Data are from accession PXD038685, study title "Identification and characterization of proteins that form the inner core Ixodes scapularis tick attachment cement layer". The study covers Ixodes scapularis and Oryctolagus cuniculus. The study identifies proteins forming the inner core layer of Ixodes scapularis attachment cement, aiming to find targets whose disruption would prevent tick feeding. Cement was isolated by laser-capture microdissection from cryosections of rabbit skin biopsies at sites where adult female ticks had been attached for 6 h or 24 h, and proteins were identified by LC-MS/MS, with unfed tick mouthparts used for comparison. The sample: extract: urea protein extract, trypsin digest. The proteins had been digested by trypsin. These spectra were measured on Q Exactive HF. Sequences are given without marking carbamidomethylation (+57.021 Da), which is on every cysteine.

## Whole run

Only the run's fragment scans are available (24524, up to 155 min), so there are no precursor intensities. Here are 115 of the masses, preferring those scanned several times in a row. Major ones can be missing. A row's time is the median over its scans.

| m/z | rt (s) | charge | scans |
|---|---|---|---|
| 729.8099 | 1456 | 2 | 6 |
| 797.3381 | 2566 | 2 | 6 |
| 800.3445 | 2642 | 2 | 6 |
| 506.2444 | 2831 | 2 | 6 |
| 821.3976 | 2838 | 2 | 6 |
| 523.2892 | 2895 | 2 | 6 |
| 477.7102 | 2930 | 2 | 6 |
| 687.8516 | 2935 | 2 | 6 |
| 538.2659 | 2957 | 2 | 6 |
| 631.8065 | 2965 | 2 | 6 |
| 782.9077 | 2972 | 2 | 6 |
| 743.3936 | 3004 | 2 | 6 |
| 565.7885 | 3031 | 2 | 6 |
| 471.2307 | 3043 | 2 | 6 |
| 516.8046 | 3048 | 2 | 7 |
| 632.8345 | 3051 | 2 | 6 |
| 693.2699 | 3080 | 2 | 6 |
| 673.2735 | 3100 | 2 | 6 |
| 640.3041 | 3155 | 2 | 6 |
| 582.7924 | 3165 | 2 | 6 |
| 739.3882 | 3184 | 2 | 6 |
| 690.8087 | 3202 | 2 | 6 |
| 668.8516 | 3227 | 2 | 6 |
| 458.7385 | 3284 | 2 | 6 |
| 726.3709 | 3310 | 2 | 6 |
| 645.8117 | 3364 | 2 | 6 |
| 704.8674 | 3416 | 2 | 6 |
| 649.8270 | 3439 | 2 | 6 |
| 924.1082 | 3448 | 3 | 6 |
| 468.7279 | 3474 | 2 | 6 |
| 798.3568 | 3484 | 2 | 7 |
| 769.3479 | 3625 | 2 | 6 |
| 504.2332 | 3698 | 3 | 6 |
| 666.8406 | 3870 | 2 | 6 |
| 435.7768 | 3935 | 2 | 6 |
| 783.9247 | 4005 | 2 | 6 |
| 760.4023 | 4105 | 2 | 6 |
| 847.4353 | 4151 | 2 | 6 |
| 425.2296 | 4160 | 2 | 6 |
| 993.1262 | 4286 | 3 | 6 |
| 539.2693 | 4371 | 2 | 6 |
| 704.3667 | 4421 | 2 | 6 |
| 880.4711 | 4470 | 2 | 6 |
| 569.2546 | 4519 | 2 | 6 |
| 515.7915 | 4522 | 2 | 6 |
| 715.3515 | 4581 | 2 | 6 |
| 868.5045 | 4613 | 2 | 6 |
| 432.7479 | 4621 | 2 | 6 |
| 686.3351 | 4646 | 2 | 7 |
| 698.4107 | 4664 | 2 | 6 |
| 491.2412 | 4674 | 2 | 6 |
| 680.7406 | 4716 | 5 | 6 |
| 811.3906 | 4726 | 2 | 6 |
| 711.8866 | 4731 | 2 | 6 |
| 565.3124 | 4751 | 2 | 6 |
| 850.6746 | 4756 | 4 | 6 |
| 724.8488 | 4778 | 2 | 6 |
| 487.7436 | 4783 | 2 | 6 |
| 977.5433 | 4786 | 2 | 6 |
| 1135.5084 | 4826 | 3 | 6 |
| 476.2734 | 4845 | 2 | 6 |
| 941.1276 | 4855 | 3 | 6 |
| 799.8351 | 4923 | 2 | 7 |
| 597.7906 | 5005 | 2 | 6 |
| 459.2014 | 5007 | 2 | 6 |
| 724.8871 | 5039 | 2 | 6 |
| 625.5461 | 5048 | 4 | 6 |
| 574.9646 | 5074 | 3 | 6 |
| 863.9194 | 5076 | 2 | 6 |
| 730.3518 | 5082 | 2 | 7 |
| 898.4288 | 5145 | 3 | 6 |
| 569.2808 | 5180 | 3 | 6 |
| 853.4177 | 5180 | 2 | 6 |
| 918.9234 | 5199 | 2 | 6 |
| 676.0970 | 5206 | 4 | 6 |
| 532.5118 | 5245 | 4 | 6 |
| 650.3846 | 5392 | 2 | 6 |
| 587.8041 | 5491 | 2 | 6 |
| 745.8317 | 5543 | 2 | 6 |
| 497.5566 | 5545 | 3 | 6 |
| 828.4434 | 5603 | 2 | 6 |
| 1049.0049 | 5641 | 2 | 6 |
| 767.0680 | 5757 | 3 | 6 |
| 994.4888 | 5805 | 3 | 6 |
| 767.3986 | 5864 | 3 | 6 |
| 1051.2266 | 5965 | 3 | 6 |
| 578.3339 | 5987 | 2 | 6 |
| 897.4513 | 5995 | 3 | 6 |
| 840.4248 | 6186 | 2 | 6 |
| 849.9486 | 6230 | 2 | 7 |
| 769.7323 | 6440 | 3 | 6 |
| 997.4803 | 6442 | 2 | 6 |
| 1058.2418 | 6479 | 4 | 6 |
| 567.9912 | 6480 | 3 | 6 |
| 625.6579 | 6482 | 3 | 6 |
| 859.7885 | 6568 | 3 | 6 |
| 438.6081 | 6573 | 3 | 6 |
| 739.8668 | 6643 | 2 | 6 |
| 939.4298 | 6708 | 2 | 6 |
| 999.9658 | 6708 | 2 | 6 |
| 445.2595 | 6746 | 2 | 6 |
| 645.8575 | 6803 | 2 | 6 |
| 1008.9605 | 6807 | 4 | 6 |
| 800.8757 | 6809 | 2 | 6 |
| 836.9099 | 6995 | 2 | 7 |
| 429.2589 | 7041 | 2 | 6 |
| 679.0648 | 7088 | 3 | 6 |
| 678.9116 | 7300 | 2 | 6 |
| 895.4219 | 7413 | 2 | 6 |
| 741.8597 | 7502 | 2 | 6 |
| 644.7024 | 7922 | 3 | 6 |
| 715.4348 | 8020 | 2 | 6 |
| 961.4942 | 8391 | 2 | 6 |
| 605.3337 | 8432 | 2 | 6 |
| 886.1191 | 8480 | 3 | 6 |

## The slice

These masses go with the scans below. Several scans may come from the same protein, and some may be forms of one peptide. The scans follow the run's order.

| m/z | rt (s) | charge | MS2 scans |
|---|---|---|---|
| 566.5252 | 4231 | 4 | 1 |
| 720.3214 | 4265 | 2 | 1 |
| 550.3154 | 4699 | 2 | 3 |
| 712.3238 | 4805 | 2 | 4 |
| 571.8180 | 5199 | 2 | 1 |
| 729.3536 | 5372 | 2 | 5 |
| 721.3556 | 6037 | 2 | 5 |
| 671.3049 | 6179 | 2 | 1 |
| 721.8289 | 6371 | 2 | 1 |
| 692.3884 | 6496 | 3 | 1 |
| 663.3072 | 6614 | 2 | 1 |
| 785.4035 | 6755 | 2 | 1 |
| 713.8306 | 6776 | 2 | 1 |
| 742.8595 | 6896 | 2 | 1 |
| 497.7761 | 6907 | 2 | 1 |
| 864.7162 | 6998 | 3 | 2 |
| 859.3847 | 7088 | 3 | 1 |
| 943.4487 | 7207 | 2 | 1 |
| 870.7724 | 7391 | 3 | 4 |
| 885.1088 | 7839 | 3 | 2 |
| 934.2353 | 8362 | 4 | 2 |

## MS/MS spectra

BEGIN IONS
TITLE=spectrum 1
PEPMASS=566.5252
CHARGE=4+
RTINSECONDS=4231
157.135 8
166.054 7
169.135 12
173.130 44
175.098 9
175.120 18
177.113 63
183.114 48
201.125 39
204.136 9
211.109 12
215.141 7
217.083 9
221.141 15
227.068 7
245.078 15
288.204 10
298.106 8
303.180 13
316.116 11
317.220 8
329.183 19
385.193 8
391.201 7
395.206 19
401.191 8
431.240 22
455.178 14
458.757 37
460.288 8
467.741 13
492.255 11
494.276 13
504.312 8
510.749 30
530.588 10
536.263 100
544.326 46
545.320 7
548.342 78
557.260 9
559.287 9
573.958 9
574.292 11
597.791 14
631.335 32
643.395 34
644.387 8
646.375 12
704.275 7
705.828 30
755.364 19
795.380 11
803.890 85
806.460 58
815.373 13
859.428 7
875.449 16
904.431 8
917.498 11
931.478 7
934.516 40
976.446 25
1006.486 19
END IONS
Peptide candidates:
* EVEDALPVTDREYDHVYGR, probability 99%
From: Hemelipoglycoprotein, putative (IscW_ISCW021709, B7Q406)
Interpreted peaks: y1 = 175.120, a2 = 201.125, b2-H2O = 211.109, internal EDA-H2O = 298.106, internal EDA = 316.116, y3 = 395.206, b4-H2O = 455.178, y4 = 494.276, y13+++ = 536.263, y14+++ = 573.958, y14+++ iso1 = 574.292, y9++ = 597.791, y5 = 631.335, y11++ = 705.828, y12++ = 755.364, y13-NH3++ = 795.380, y13++ = 803.890

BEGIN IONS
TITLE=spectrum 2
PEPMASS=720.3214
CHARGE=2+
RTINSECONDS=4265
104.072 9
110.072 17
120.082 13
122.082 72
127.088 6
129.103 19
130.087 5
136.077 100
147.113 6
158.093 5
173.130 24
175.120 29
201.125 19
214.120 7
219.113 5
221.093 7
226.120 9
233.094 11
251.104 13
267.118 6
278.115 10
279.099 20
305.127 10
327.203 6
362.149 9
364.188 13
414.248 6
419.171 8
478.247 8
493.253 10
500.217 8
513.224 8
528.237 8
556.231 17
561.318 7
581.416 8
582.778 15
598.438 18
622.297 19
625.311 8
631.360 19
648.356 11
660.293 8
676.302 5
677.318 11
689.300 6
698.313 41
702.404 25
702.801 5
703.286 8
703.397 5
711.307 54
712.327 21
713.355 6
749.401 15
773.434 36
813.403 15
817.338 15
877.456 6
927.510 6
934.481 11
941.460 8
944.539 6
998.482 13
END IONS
Peptide candidates:
* YDYGGATSFGM(ox)VR, probability 99%
From: Hemelipoglycoprotein, putative (IscW_ISCW021709, B7Q406)
Interpreted peaks: immonium F = 120.082, immonium Y = 136.077, y1-NH3 = 158.093, y1 = 175.120, a2 = 251.104, internal YGG = 278.115, b2 = 279.099, y4-CH4SO = 414.248, y4 = 478.247, y5-CH4SO = 561.318, y5 = 625.311, y6-CH4SO = 648.356, precursor-H2O++ = 711.307, y7-CH4SO = 749.401, y7 = 813.403, y9-CH4SO = 877.456, y10-CH4SO = 934.481, y9 = 941.460, y10 = 998.482

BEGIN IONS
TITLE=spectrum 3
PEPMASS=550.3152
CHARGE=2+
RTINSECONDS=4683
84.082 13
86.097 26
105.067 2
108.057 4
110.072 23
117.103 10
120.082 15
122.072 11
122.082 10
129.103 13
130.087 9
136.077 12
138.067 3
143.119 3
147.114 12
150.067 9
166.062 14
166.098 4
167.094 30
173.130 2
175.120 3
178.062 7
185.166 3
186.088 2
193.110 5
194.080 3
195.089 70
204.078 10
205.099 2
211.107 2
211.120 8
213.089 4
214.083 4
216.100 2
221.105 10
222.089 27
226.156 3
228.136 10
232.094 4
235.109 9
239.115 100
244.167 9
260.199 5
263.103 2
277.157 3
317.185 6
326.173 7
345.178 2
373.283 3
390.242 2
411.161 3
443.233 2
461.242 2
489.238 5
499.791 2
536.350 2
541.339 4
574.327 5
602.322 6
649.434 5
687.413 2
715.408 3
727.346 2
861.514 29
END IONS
Peptide candidates:
* THPDLYLLK, probability 99%
From: Hemelipoglycoprotein, putative (IscW_ISCW021709, B7Q406)
Interpreted peaks: immonium K-NH3 = 84.082, immonium L/I = 86.097, immonium H = 110.072, y1-H2O = 129.103, y1-NH3 = 130.087, immonium Y = 136.077, y1 = 147.114, a2 = 211.120, b2-H2O = 221.105, b2 = 239.115, y2 = 260.199, internal PDL = 326.173, y3 = 373.283, internal LYL = 390.242, internal PDLY = 489.238, y8++ = 499.791, y4 = 536.350, internal PDLYL = 602.322, y5 = 649.434, internal PDLYLL = 715.408, b6 = 727.346, y7 = 861.514

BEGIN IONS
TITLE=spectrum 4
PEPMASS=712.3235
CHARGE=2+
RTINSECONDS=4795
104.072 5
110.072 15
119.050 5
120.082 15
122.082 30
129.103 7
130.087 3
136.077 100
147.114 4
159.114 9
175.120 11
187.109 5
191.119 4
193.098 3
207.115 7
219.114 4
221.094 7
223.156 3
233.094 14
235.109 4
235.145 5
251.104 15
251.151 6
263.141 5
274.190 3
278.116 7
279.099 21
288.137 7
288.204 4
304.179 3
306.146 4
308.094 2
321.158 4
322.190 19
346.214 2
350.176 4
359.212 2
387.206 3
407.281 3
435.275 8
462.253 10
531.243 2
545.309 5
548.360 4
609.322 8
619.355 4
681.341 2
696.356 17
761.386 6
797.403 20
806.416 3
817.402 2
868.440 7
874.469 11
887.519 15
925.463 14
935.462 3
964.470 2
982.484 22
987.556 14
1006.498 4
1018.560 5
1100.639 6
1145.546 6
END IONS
Against scan 2, this peptide measures about 16.00 Da lighter. Shared peaks include that scan's b2 and y1. Moved by the same mass: scan 2's y4 to 462.253, y5 to 609.322, y7 to 797.403, y9 to 925.463, y10 to 982.484.
Peptide candidates:
* YDYGGATSFGMVR, probability 99%
From: Hemelipoglycoprotein, putative (IscW_ISCW021709, B7Q406)
Interpreted peaks: immonium F = 120.082, immonium Y = 136.077, y1 = 175.120, internal YG-CO = 193.098, internal SF-CO = 207.115, internal YG = 221.094, internal SF = 235.109, a2 = 251.104, y2 = 274.190, internal YGG = 278.116, b2 = 279.099, y4 = 462.253, y5 = 609.322, y6 = 696.356, y7 = 797.403, y8 = 868.440, y9 = 925.463, y10-H2O = 964.470, y10 = 982.484, y11 = 1145.546

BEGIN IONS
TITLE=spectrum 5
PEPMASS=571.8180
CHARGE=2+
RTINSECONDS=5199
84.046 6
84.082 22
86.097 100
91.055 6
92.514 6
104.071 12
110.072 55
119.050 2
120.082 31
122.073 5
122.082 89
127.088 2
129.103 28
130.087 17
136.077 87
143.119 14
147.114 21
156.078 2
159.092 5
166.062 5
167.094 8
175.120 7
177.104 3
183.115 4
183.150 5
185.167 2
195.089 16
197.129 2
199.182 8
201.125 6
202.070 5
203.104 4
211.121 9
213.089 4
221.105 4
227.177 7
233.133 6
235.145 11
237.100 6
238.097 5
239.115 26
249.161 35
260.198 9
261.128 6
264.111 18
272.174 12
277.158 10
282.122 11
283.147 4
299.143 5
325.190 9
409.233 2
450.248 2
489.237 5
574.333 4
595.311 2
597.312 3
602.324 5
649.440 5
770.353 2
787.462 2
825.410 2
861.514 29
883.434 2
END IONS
Relative to scan 3, this peptide measures about 43.01 Da heavier. Recurring here: that scan's y1, y2, y5 and y7. Moved by the same mass: scan 3's b2 to 282.122, b6 to 770.353.
Peptide candidates:
* (carb)-THPDLYLLK, probability 90%
From: Hemelipoglycoprotein, putative (IscW_ISCW021709, B7Q406)
Interpreted peaks: immonium K-NH3 = 84.082, immonium L/I = 86.097, immonium H = 110.072, y1-H2O = 129.103, y1-NH3 = 130.087, immonium Y = 136.077, y1 = 147.114, internal LL-CO = 199.182, internal PD = 213.089, internal LL = 227.177, internal LY-CO = 249.161, y2 = 260.198, b2-H2O = 264.111, internal LY = 277.158, b2 = 282.122, internal PDLY = 489.237, internal PDLYL = 602.324, y5 = 649.440, b6 = 770.353, y7 = 861.514, b7 = 883.434

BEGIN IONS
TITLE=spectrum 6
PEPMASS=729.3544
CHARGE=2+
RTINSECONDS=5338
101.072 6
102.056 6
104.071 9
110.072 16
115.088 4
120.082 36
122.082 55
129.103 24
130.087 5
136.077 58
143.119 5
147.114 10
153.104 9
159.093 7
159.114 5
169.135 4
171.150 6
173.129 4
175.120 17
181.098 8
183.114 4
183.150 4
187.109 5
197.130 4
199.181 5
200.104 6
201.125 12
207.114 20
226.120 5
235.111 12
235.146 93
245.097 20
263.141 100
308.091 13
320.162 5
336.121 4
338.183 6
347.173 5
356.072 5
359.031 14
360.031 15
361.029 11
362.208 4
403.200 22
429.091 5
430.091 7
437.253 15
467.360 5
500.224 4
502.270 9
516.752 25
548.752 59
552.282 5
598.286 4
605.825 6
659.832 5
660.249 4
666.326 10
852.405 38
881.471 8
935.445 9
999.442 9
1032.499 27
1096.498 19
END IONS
Peptide candidates:
* YVVPM(ox)WNDVYR, probability 99%
From: Hemelipoglycoprotein, putative (IscW_ISCW021709, B7Q406)
Interpreted peaks: immonium Y = 136.077, immonium W = 159.093, internal VP-CO = 169.135, y1 = 175.120, internal VP = 197.130, a2 = 235.146, internal PM(ox) = 245.097, b2 = 263.141, y2 = 338.183, b3 = 362.208, y3 = 437.253, y7++ = 500.224, y8-CH4SO++ = 516.752, y8++ = 548.752, y4 = 552.282, y9++ = 598.286, internal PM(ox)WND = 660.249, y5 = 666.326, y6 = 852.405, y7-CH4SO = 935.445, y7 = 999.442, y8-CH4SO = 1032.499, y8 = 1096.498

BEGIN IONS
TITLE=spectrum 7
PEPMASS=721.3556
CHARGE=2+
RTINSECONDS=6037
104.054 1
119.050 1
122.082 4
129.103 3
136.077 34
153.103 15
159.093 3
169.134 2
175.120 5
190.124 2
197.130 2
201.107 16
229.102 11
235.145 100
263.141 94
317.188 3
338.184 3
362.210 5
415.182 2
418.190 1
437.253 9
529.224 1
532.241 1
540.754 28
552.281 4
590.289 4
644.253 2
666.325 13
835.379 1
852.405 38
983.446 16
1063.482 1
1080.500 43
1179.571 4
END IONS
Relative to scan 6, this peptide measures about 16.00 Da lighter. Shared peaks include that scan's b2, b3, y1, y2, y3, y4, y5 and y6. Moved by the same mass, divided by the ion's charge: scan 6's y7 to 983.446, y8 to 1080.500, y8++ to 540.754, y9++ to 590.289.
Peptide candidates:
* YVVPMWNDVYR, probability 99%
From: Hemelipoglycoprotein, putative (IscW_ISCW021709, B7Q406)
Interpreted peaks: immonium M = 104.054, immonium Y = 136.077, immonium W = 159.093, internal VP-CO = 169.134, y1 = 175.120, internal VP = 197.130, internal PM-CO = 201.107, internal PM = 229.102, a2 = 235.145, b2 = 263.141, y2 = 338.184, b3 = 362.210, internal PMW = 415.182, y6-NH3++ = 418.190, y3 = 437.253, internal PMWN = 529.224, y8-NH3++ = 532.241, y8++ = 540.754, y4 = 552.281, y9++ = 590.289, internal PMWND = 644.253, y5 = 666.325, y6-NH3 = 835.379, y6 = 852.405, y7 = 983.446, y8-NH3 = 1063.482, y8 = 1080.500, y9 = 1179.571

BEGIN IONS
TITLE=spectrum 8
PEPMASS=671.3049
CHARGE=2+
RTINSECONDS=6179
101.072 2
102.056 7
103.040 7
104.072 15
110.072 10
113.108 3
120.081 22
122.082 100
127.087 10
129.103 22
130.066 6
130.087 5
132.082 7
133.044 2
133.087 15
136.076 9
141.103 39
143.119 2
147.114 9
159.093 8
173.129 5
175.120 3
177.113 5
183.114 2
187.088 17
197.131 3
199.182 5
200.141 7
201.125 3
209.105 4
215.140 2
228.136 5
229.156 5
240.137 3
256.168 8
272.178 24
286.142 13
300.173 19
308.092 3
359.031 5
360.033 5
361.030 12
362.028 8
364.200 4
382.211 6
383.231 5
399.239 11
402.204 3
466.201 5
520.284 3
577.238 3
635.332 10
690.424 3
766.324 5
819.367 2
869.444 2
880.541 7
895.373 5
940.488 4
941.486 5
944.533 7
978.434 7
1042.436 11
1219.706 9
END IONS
Peptide candidates:
* LWFENWGM(ox)DK, probability 85%
From: Hemelipoglycoprotein, putative (IscW_ISCW021709, B7Q406)
Interpreted peaks: immonium E = 102.056, immonium F = 120.081, y1-H2O = 129.103, y1-NH3 = 130.087, y1 = 147.114, immonium W = 159.093, a2 = 272.178, b2 = 300.173, y4-CH4SO = 402.204, y4 = 466.201, y6 = 766.324, y7 = 895.373, y8-CH4SO = 978.434, y8 = 1042.436

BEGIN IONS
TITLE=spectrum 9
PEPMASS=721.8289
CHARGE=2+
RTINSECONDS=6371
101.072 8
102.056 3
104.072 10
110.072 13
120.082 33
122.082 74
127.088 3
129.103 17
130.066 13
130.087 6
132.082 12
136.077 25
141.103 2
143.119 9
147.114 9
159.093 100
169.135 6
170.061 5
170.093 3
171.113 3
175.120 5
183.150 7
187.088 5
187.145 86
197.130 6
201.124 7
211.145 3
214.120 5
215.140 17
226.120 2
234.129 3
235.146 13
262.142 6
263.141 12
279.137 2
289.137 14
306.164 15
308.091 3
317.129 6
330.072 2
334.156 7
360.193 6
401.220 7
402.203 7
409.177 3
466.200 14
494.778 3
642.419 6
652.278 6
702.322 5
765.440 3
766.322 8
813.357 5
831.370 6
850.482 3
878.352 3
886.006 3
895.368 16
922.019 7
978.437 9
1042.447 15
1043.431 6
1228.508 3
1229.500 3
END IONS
Relative to scan 8, the neutral mass is about 101.05 Da heavier. Shared peaks include scan 8's y1, y4, y6, y7 and y8. Moved by the same mass: that scan's b2 to 401.220 (b3 here).
Peptide candidates:
* TLWFENWGM(ox)DK, probability 99%
From: Hemelipoglycoprotein, putative (IscW_ISCW021709, B7Q406)
Interpreted peaks: immonium E = 102.056, immonium F = 120.082, y1-H2O = 129.103, y1-NH3 = 130.087, y1 = 147.114, immonium W = 159.093, a2 = 187.145, b2-H2O = 197.130, b2 = 215.140, y2 = 262.142, internal WF-CO = 306.164, internal WF = 334.156, b3 = 401.220, y4-CH4SO = 402.203, y3 = 409.177, y4 = 466.200, y5 = 652.278, y6-CH4SO = 702.322, y6 = 766.322, y7-CH4SO = 831.370, y7 = 895.368, y8-CH4SO = 978.437, y8 = 1042.447, y9 = 1228.508, y9 iso1 = 1229.500

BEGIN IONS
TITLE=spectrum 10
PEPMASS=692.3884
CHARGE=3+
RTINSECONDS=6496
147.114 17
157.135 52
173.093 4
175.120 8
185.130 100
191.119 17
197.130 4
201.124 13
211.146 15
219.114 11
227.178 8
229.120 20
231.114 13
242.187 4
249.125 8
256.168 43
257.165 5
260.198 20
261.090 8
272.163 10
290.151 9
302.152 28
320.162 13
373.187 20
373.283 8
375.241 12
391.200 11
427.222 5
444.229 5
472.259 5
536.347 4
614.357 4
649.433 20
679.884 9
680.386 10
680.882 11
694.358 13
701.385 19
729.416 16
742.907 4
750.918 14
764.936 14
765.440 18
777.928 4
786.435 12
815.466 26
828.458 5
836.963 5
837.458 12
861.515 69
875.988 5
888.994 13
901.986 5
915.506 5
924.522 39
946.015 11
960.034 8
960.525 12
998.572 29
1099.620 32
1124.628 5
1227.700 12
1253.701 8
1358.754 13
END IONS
Peptide candidates: no reliable match

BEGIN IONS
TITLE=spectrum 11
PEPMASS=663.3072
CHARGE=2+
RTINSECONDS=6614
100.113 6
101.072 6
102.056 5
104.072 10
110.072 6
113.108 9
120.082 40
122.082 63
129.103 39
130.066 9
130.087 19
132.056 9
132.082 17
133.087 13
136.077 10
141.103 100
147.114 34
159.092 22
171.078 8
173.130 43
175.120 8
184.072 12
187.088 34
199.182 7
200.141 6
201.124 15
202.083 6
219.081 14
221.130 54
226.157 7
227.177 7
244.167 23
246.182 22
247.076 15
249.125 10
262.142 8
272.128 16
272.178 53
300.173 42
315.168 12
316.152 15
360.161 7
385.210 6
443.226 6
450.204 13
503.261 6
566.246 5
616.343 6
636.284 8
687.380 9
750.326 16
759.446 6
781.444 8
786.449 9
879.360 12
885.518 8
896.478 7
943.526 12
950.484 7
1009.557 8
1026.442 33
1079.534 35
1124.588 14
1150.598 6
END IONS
Relative to scan 8, this peptide measures about 16.00 Da lighter. The peaks in common include scan 8's b2 and y1. Moved by the same mass: that scan's y4 to 450.204, y6 to 750.326, y8 to 1026.442.
Peptide candidates:
* LWFENWGMDK, probability 99%
From: Hemelipoglycoprotein, putative (IscW_ISCW021709, B7Q406)
Interpreted peaks: immonium E = 102.056, immonium F = 120.082, y1-H2O = 129.103, y1-NH3 = 130.087, y1 = 147.114, immonium W = 159.092, y2 = 262.142, a2 = 272.178, b2 = 300.173, y4 = 450.204, y5 = 636.284, y6 = 750.326, y8 = 1026.442

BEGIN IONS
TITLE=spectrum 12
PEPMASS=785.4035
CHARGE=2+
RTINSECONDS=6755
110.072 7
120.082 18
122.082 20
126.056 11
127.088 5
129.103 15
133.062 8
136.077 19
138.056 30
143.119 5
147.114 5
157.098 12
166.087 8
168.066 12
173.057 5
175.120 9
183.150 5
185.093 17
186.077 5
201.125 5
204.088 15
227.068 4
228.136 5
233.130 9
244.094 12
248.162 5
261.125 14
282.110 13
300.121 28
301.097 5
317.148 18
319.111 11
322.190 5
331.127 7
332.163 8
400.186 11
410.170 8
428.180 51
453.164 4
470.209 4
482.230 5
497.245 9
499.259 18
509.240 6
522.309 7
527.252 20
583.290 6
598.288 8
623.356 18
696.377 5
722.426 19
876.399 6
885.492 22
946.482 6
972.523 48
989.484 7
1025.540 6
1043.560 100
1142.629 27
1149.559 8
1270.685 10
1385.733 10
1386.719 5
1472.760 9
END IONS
Peptide candidates:
* PSDQVASYVTSLFR, probability 99%
From: Hemelipoglycoprotein, putative (IscW_ISCW021709, B7Q406)
Interpreted peaks: immonium F = 120.082, immonium Y = 136.077, a2 = 157.098, y1 = 175.120, b2 = 185.093, internal VT = 201.125, internal QV = 228.136, internal DQ = 244.094, b3-H2O = 282.110, b3 = 300.121, y2 = 322.190, internal SDQ = 331.127, a4 = 400.186, b4-H2O = 410.170, b4 = 428.180, a5 = 499.259, b5-H2O = 509.240, y4 = 522.309, b5 = 527.252, b6 = 598.288, y5 = 623.356, y6 = 722.426, y7 = 885.492, y8 = 972.523, y9-H2O = 1025.540, y9 = 1043.560, y10 = 1142.629, y11 = 1270.685, y13 = 1472.760

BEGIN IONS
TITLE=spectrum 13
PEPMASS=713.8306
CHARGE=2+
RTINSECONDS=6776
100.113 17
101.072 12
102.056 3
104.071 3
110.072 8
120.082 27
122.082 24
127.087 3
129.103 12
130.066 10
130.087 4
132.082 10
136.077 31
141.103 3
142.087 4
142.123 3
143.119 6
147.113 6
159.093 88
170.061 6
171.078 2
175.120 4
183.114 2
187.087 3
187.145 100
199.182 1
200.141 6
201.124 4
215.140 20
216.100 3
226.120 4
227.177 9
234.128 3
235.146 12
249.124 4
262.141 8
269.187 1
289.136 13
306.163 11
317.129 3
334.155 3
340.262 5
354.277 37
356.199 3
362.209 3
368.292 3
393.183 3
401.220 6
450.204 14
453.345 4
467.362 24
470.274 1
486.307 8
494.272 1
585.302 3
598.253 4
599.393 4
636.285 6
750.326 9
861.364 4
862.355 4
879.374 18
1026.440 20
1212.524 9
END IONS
Relative to scan 9, the neutral mass is about 16.00 Da lighter. Recurring here: that scan's b2, b3, y1 and y2. Shifted by that mass: scan 9's y3 to 393.183, y4 to 450.204, y5 to 636.285, y6 to 750.326, y7 to 879.374.
Peptide candidates:
* TLWFENWGMDK, probability 99%
From: Hemelipoglycoprotein, putative (IscW_ISCW021709, B7Q406)
Interpreted peaks: immonium E = 102.056, immonium F = 120.082, y1-H2O = 129.103, y1-NH3 = 130.087, y1 = 147.113, immonium W = 159.093, a2 = 187.145, b2 = 215.140, y2 = 262.141, internal WF-CO = 306.163, internal WF = 334.155, y3 = 393.183, b3 = 401.220, y4 = 450.204, y9-NH3++ = 598.253, y5 = 636.285, y6 = 750.326, y7-H2O = 861.364, y7 = 879.374, y8 = 1026.440, y9 = 1212.524

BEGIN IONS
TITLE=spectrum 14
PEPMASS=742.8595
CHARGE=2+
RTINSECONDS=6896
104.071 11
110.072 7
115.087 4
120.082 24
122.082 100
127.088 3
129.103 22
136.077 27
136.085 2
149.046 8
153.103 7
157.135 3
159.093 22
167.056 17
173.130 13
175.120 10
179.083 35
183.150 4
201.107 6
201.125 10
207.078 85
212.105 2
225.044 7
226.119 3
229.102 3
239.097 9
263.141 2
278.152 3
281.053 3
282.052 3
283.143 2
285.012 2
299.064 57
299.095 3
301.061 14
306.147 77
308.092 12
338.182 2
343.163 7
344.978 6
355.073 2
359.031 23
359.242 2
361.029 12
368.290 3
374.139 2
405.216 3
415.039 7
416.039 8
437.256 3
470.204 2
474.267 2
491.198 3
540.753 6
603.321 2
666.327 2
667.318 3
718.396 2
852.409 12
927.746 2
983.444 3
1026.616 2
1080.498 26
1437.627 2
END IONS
Compared with scan 7, this peptide measures about 43.01 Da heavier. Shared peaks include that scan's y1, y2, y3, y5, y6, y7, y8 and y8++. Moved by the same mass: scan 7's b2 to 306.147, b3 to 405.216.
Peptide candidates:
* (carb)-YVVPMWNDVYR, probability 90%
From: Hemelipoglycoprotein, putative (IscW_ISCW021709, B7Q406)
Interpreted peaks: immonium Y = 136.077, immonium W = 159.093, y1 = 175.120, a1 = 179.083, internal PM-CO = 201.107, b1 = 207.078, internal PM = 229.102, internal VY = 263.141, a2 = 278.152, b2 = 306.147, y2 = 338.182, b3 = 405.216, y3 = 437.256, y8++ = 540.753, y5 = 666.327, y6 = 852.409, y7 = 983.444, y8 = 1080.498

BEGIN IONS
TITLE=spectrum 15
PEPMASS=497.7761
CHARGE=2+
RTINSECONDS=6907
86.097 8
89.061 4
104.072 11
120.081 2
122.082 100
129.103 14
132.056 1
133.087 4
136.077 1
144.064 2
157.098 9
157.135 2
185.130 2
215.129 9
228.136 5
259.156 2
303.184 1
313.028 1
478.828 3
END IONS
Peptide candidates: not identified

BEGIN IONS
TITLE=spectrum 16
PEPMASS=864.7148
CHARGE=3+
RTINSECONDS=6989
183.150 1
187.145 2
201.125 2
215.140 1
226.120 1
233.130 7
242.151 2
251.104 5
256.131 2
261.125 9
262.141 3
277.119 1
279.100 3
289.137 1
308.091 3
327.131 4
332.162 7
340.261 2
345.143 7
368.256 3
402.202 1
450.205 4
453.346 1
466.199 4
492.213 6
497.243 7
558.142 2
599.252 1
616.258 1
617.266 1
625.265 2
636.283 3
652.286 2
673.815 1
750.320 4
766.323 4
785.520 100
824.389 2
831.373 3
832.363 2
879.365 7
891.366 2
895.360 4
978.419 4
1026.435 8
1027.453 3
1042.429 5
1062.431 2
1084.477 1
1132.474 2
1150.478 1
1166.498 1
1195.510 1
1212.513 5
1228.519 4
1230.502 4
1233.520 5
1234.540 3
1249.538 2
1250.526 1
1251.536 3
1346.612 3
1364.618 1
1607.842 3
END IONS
Relative to scan 9, the neutral mass is about 1149.48 Da heavier. Shared peaks include that scan's y2, y4, y5, y6, y7, y8 and y9. Moved by the same mass: that scan's b2 to 1364.618 (b13 here).
Peptide candidates:
* DYMSGHSLSTATLWFENWGM(ox)DK, probability 95%
From: Hemelipoglycoprotein, putative (IscW_ISCW021709, B7Q406)
Interpreted peaks: a2 = 251.104, y2 = 262.141, b2 = 279.100, y4-CH4SO = 402.202, y4 = 466.199, b12-H2O++ = 617.266, y5 = 652.286, b13-H2O++ = 673.815, y6 = 766.323, b8 = 891.366, y7 = 895.360, y8 = 1042.429, b11-H2O = 1132.474, b11 = 1150.478, y9 = 1228.519, b12-H2O = 1233.520, b12 = 1251.536, b13-H2O = 1346.612, b13 = 1364.618

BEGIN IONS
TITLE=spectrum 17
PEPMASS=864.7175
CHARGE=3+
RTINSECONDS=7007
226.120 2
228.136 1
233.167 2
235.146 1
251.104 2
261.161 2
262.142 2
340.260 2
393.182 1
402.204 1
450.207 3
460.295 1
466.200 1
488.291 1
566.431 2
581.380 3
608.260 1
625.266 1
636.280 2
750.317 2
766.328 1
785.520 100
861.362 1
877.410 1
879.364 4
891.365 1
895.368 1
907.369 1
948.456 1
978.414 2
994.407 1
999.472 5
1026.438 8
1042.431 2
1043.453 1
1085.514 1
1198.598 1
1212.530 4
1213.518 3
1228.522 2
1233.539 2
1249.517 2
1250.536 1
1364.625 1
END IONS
Against scan 13, this peptide measures about 1165.48 Da heavier. Recurring here: that scan's y2, y3, y4, y5, y6, y7, y8 and y9.
Peptide candidates:
* DYM(ox)SGHSLSTATLWFENWGMDK, probability 90%
From: Hemelipoglycoprotein, putative (IscW_ISCW021709, B7Q406)
Interpreted peaks: a2 = 251.104, y2 = 262.142, y3 = 393.182, y4 = 450.207, b12-H2O++ = 625.266, y5 = 636.280, y6 = 750.317, y7-H2O = 861.362, y7 = 879.364, b8 = 907.369, b9 = 994.407, y8 = 1026.438, y9 = 1212.530, b12-H2O = 1249.517

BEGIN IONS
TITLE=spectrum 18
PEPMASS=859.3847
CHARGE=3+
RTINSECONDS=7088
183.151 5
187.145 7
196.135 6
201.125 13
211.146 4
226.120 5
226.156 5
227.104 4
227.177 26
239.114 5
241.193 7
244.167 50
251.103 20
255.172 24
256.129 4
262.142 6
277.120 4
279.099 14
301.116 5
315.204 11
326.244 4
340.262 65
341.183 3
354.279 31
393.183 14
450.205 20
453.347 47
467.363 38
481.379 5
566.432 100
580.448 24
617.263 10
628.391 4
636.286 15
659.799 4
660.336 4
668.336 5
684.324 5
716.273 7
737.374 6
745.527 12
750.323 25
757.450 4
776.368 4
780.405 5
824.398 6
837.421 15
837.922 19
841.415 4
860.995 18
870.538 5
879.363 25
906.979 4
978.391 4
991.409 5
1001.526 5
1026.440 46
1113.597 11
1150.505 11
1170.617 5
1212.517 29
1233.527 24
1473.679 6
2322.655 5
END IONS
Against scan 16, the neutral mass is about 15.99 Da lighter. The peaks in common include that scan's b2 and y2. Shifted by that mass: that scan's y4 to 450.205, y5 to 636.286, y6 to 750.323, y7 to 879.363, y8 to 1026.440.
Peptide candidates:
* DYMSGHSLSTATLWFENWGMDK, probability 99%
From: Hemelipoglycoprotein, putative (IscW_ISCW021709, B7Q406)
Interpreted peaks: a2 = 251.103, y2 = 262.142, b2 = 279.099, y3 = 393.183, y4 = 450.205, b12-H2O++ = 617.263, y5 = 636.286, y6 = 750.323, y7 = 879.363, b9 = 978.391, y8 = 1026.440, b11 = 1150.505, y9 = 1212.517, b12-H2O = 1233.527

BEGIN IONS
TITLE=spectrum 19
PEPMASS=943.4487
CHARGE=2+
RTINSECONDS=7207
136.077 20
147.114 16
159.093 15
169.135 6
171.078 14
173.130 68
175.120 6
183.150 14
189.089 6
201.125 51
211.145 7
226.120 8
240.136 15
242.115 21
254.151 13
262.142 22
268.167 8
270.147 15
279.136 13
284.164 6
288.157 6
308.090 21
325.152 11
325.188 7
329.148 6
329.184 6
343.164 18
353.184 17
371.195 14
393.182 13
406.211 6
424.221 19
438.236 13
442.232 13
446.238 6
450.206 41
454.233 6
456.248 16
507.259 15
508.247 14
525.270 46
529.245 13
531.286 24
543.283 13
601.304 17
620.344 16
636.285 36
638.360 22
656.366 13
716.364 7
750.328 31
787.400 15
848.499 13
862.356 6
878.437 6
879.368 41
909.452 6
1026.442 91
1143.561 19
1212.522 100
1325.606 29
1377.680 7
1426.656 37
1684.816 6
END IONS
Against scan 13, the neutral mass is about 459.24 Da heavier. Shared peaks include that scan's y2, y3, y4, y5, y6, y7, y8 and y9.
Peptide candidates:
* SLSTATLWFENWGMDK, probability 99%
From: Hemelipoglycoprotein, putative (IscW_ISCW021709, B7Q406)
Interpreted peaks: y1 = 147.114, immonium W = 159.093, internal ST-H2O = 171.078, a2 = 173.130, internal ST = 189.089, b2 = 201.125, y2 = 262.142, b3-H2O = 270.147, b3 = 288.157, b4-H2O = 371.195, y3 = 393.182, b5-H2O = 442.232, y4 = 450.206, b6-H2O = 543.283, y5 = 636.285, b7-H2O = 656.366, y6 = 750.328, y7 = 879.368, y8 = 1026.442, y9 = 1212.522, y10 = 1325.606, y11 = 1426.656

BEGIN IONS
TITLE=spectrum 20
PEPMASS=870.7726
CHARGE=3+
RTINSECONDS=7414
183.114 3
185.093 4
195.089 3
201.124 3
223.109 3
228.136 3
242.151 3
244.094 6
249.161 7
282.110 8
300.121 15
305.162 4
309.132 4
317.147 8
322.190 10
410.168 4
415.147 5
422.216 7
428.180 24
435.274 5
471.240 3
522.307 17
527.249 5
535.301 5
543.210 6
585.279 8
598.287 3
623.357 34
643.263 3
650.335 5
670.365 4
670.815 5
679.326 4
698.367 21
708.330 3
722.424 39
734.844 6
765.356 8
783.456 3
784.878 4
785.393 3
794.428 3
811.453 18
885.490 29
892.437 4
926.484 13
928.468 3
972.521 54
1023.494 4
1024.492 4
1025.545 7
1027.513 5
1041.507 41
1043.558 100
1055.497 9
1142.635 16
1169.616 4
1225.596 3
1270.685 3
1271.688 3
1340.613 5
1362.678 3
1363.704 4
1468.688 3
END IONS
Relative to scan 12, the neutral mass is about 1040.50 Da heavier. The peaks in common include that scan's y4, y5, y6, y7, y8, y9, y10 and y11. Moved by the same mass: that scan's b2 to 1225.596 (b11 here), b3 to 1340.613 (b12 here), b4 to 1468.688 (b13 here).
Peptide candidates:
* YIGHNIIDDPSDQVASYVTSLFR, probability 99%
From: Hemelipoglycoprotein, putative (IscW_ISCW021709, B7Q406)
Interpreted peaks: internal VT-H2O = 183.114, internal PS = 185.093, internal GH = 195.089, internal VT = 201.124, internal NI = 228.136, internal DQ = 244.094, a2 = 249.161, internal DPS-H2O = 282.110, internal DPS = 300.121, y2-NH3 = 305.162, internal GHN = 309.132, y2 = 322.190, internal DDPS = 415.147, internal IGHN = 422.216, internal PSDQ = 428.180, y3 = 435.274, b4 = 471.240, y4 = 522.307, internal PSDQV = 527.249, b5 = 585.279, internal PSDQVA = 598.287, y5 = 623.357, b12++ = 670.815, b6 = 698.367, y6 = 722.424, b13++ = 734.844, a7 = 783.456, b7-NH3 = 794.428, b7 = 811.453, y7 = 885.490, b8 = 926.484, y8 = 972.521, b9-H2O = 1023.494, b9-H2O iso1 = 1024.492, y9-H2O = 1025.545, b9 = 1041.507, y9 = 1043.558, y10 = 1142.635, b11 = 1225.596, y11 = 1270.685, y11 iso1 = 1271.688, b12 = 1340.613, b13 = 1468.688

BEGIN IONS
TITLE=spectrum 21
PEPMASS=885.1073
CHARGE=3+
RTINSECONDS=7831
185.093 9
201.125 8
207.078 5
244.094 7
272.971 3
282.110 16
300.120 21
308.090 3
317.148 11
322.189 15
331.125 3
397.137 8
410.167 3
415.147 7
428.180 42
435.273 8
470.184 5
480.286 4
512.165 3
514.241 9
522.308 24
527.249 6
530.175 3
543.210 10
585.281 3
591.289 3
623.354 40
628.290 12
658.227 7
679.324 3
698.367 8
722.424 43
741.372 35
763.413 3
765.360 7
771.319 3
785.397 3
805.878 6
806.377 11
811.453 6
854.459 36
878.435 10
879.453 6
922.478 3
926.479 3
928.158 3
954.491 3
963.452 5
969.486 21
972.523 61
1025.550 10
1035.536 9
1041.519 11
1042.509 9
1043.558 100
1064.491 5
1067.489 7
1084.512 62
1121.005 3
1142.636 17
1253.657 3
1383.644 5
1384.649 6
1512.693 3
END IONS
Against scan 20, this peptide measures about 43.00 Da heavier. Recurring here: that scan's y2, y3, y4, y5, y6, y8, y9 and y10. Shifted by that mass: scan 20's b4 to 514.241, b5 to 628.290, b6 to 741.372, b7 to 854.459, b8 to 969.486.
Peptide candidates:
* (carb)-YIGHNIIDDPSDQVASYVTSLFR, probability 80%
From: Hemelipoglycoprotein, putative (IscW_ISCW021709, B7Q406), if the peptide is right
Interpreted peaks: internal PS = 185.093, internal VT = 201.125, b1 = 207.078, internal DQ = 244.094, internal DPS-H2O = 282.110, internal DPS = 300.120, y2 = 322.189, internal SDQ = 331.125, internal DDPS = 415.147, internal PSDQ = 428.180, y3 = 435.273, b4 = 514.241, y4 = 522.308, internal PSDQV = 527.249, b10++ = 591.289, y5 = 623.354, b5 = 628.290, y6 = 722.424, b6 = 741.372, y14++ = 785.397, b14++ = 805.878, b14++ iso1 = 806.377, b7 = 854.459, b8 = 969.486, y8 = 972.523, y9-H2O = 1025.550, y9 = 1043.558, b9-NH3 = 1067.489, b9 = 1084.512, y10 = 1142.636, y11-NH3 = 1253.657, b12 = 1383.644, b12 iso1 = 1384.649

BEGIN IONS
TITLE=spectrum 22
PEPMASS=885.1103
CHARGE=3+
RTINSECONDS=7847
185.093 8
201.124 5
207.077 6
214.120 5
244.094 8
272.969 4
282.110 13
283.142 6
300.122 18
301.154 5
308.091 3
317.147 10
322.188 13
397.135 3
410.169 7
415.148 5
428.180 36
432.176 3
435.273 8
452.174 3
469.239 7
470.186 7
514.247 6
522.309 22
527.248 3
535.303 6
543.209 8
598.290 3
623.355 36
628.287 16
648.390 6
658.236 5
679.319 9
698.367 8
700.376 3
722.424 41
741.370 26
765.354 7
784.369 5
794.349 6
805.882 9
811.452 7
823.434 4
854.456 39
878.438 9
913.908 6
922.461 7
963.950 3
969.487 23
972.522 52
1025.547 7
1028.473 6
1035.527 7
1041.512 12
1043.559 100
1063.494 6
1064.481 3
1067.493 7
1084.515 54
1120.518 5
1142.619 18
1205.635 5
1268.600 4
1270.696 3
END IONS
Relative to scan 20, this peptide measures about 43.01 Da heavier. Shared peaks include scan 20's y3, y4, y5, y6, y8, y9, y10 and y11. Moved by the same mass: scan 20's b4 to 514.247, b5 to 628.287, b6 to 741.370, b7 to 854.456, b8 to 969.487.
Peptide candidates:
* (carb)-YIGHNIIDDPSDQVASYVTSLFR, probability 85%
From: Hemelipoglycoprotein, putative (IscW_ISCW021709, B7Q406)
Interpreted peaks: internal PS = 185.093, internal VT = 201.124, b1 = 207.077, internal DQ = 244.094, internal DPS-H2O = 282.110, internal DPS = 300.122, y2 = 322.188, internal DDPS = 415.148, internal PSDQ = 428.180, y3 = 435.273, b4 = 514.247, y4 = 522.309, internal PSDQV = 527.248, internal PSDQVA = 598.290, y5 = 623.355, b5 = 628.287, y6 = 722.424, b6 = 741.370, b14++ = 805.882, b7 = 854.456, b8 = 969.487, y8 = 972.522, y9-H2O = 1025.547, y9 = 1043.559, b9-NH3 = 1067.493, b9 = 1084.515, y10 = 1142.619, b11 = 1268.600, y11 = 1270.696

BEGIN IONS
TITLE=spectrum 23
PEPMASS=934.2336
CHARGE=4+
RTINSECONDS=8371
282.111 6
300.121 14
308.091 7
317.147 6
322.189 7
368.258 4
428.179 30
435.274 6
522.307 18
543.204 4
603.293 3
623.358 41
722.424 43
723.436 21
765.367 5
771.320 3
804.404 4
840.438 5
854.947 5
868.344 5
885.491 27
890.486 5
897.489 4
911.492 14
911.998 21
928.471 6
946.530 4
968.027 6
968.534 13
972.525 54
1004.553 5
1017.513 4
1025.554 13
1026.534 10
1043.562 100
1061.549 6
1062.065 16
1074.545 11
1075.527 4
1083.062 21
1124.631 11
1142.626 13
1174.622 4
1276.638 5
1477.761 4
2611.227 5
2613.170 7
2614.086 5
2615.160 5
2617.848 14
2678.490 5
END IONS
Relative to scan 22, this peptide measures about 1080.60 Da heavier. Recurring here: scan 22's y2, y3, y4, y5, y6, y8, y9 and y10.
Peptide candidates:
* THPDLYLLK(carb)YIGHNIIDDPSDQVASYVTSLFR, probability 85%
From: Hemelipoglycoprotein, putative (IscW_ISCW021709, B7Q406)
Interpreted peaks: internal DPS-H2O = 282.111, internal DPS = 300.121, y2 = 322.189, internal PSDQ = 428.179, y3 = 435.274, y4 = 522.307, y5 = 623.358, y6 = 722.424, b7 = 840.438, b14++ = 854.947, y7 = 885.491, b15++ = 911.492, b15++ iso1 = 911.998, b16++ = 968.027, b16++ iso1 = 968.534, y8 = 972.525, b17++ = 1025.554, y9-NH3 = 1026.534, y9 = 1043.562, y19-H2O++ = 1061.549, b18-NH3++ = 1074.545, b18++ = 1083.062, b9 = 1124.631, y10 = 1142.626

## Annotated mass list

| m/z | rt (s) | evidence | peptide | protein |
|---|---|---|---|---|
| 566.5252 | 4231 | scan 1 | EVEDALPVTDREYDHVYGR | Hemelipoglycoprotein, putative (B7Q406) |
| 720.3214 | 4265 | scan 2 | YDYGGATSFGM(ox)VR | Hemelipoglycoprotein, putative (B7Q406) |
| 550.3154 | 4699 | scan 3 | THPDLYLLK | Hemelipoglycoprotein, putative (B7Q406) |
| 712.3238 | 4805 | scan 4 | YDYGGATSFGMVR | Hemelipoglycoprotein, putative (B7Q406) |
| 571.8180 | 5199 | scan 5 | (carb)-THPDLYLLK | Hemelipoglycoprotein, putative (B7Q406) |
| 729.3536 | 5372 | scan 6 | YVVPM(ox)WNDVYR | Hemelipoglycoprotein, putative (B7Q406) |
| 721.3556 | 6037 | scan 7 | YVVPMWNDVYR | Hemelipoglycoprotein, putative (B7Q406) |
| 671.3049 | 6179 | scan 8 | LWFENWGM(ox)DK | Hemelipoglycoprotein, putative (B7Q406) |
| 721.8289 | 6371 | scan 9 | TLWFENWGM(ox)DK | Hemelipoglycoprotein, putative (B7Q406) |
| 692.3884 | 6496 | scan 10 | unlabelled | - |
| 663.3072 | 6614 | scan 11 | LWFENWGMDK | Hemelipoglycoprotein, putative (B7Q406) |
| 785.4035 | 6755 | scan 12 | PSDQVASYVTSLFR | Hemelipoglycoprotein, putative (B7Q406) |
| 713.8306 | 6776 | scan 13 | TLWFENWGMDK | Hemelipoglycoprotein, putative (B7Q406) |
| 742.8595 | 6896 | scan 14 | (carb)-YVVPMWNDVYR | Hemelipoglycoprotein, putative (B7Q406) |
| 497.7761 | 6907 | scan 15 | unlabelled | - |
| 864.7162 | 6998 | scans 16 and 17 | DYMSGHSLSTATLWFENWGM(ox)DK | Hemelipoglycoprotein, putative (B7Q406) |
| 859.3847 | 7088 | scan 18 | DYMSGHSLSTATLWFENWGMDK | Hemelipoglycoprotein, putative (B7Q406) |
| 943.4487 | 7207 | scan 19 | SLSTATLWFENWGMDK | Hemelipoglycoprotein, putative (B7Q406) |
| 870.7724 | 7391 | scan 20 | YIGHNIIDDPSDQVASYVTSLFR | Hemelipoglycoprotein, putative (B7Q406) |
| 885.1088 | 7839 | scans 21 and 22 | (carb)-YIGHNIIDDPSDQVASYVTSLFR | Hemelipoglycoprotein, putative (B7Q406) |
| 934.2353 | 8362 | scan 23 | THPDLYLLK(carb)YIGHNIIDDPSDQVASYVTSLFR | Hemelipoglycoprotein, putative (B7Q406) |

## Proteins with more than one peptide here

- Scans 1, 2, 3, 4, 5, 6, 7, 8, 9, 11, 12, 13, 14, 16, 17, 18, 19, 20, 22 and 23: 11 peptides of Hemelipoglycoprotein, putative (IscW_ISCW021709, B7Q406). These scans cover residues 588-619, 638-648, 670-682, 698-719 and 755-773 of its 1556 residues. Scan 21 may belong here too.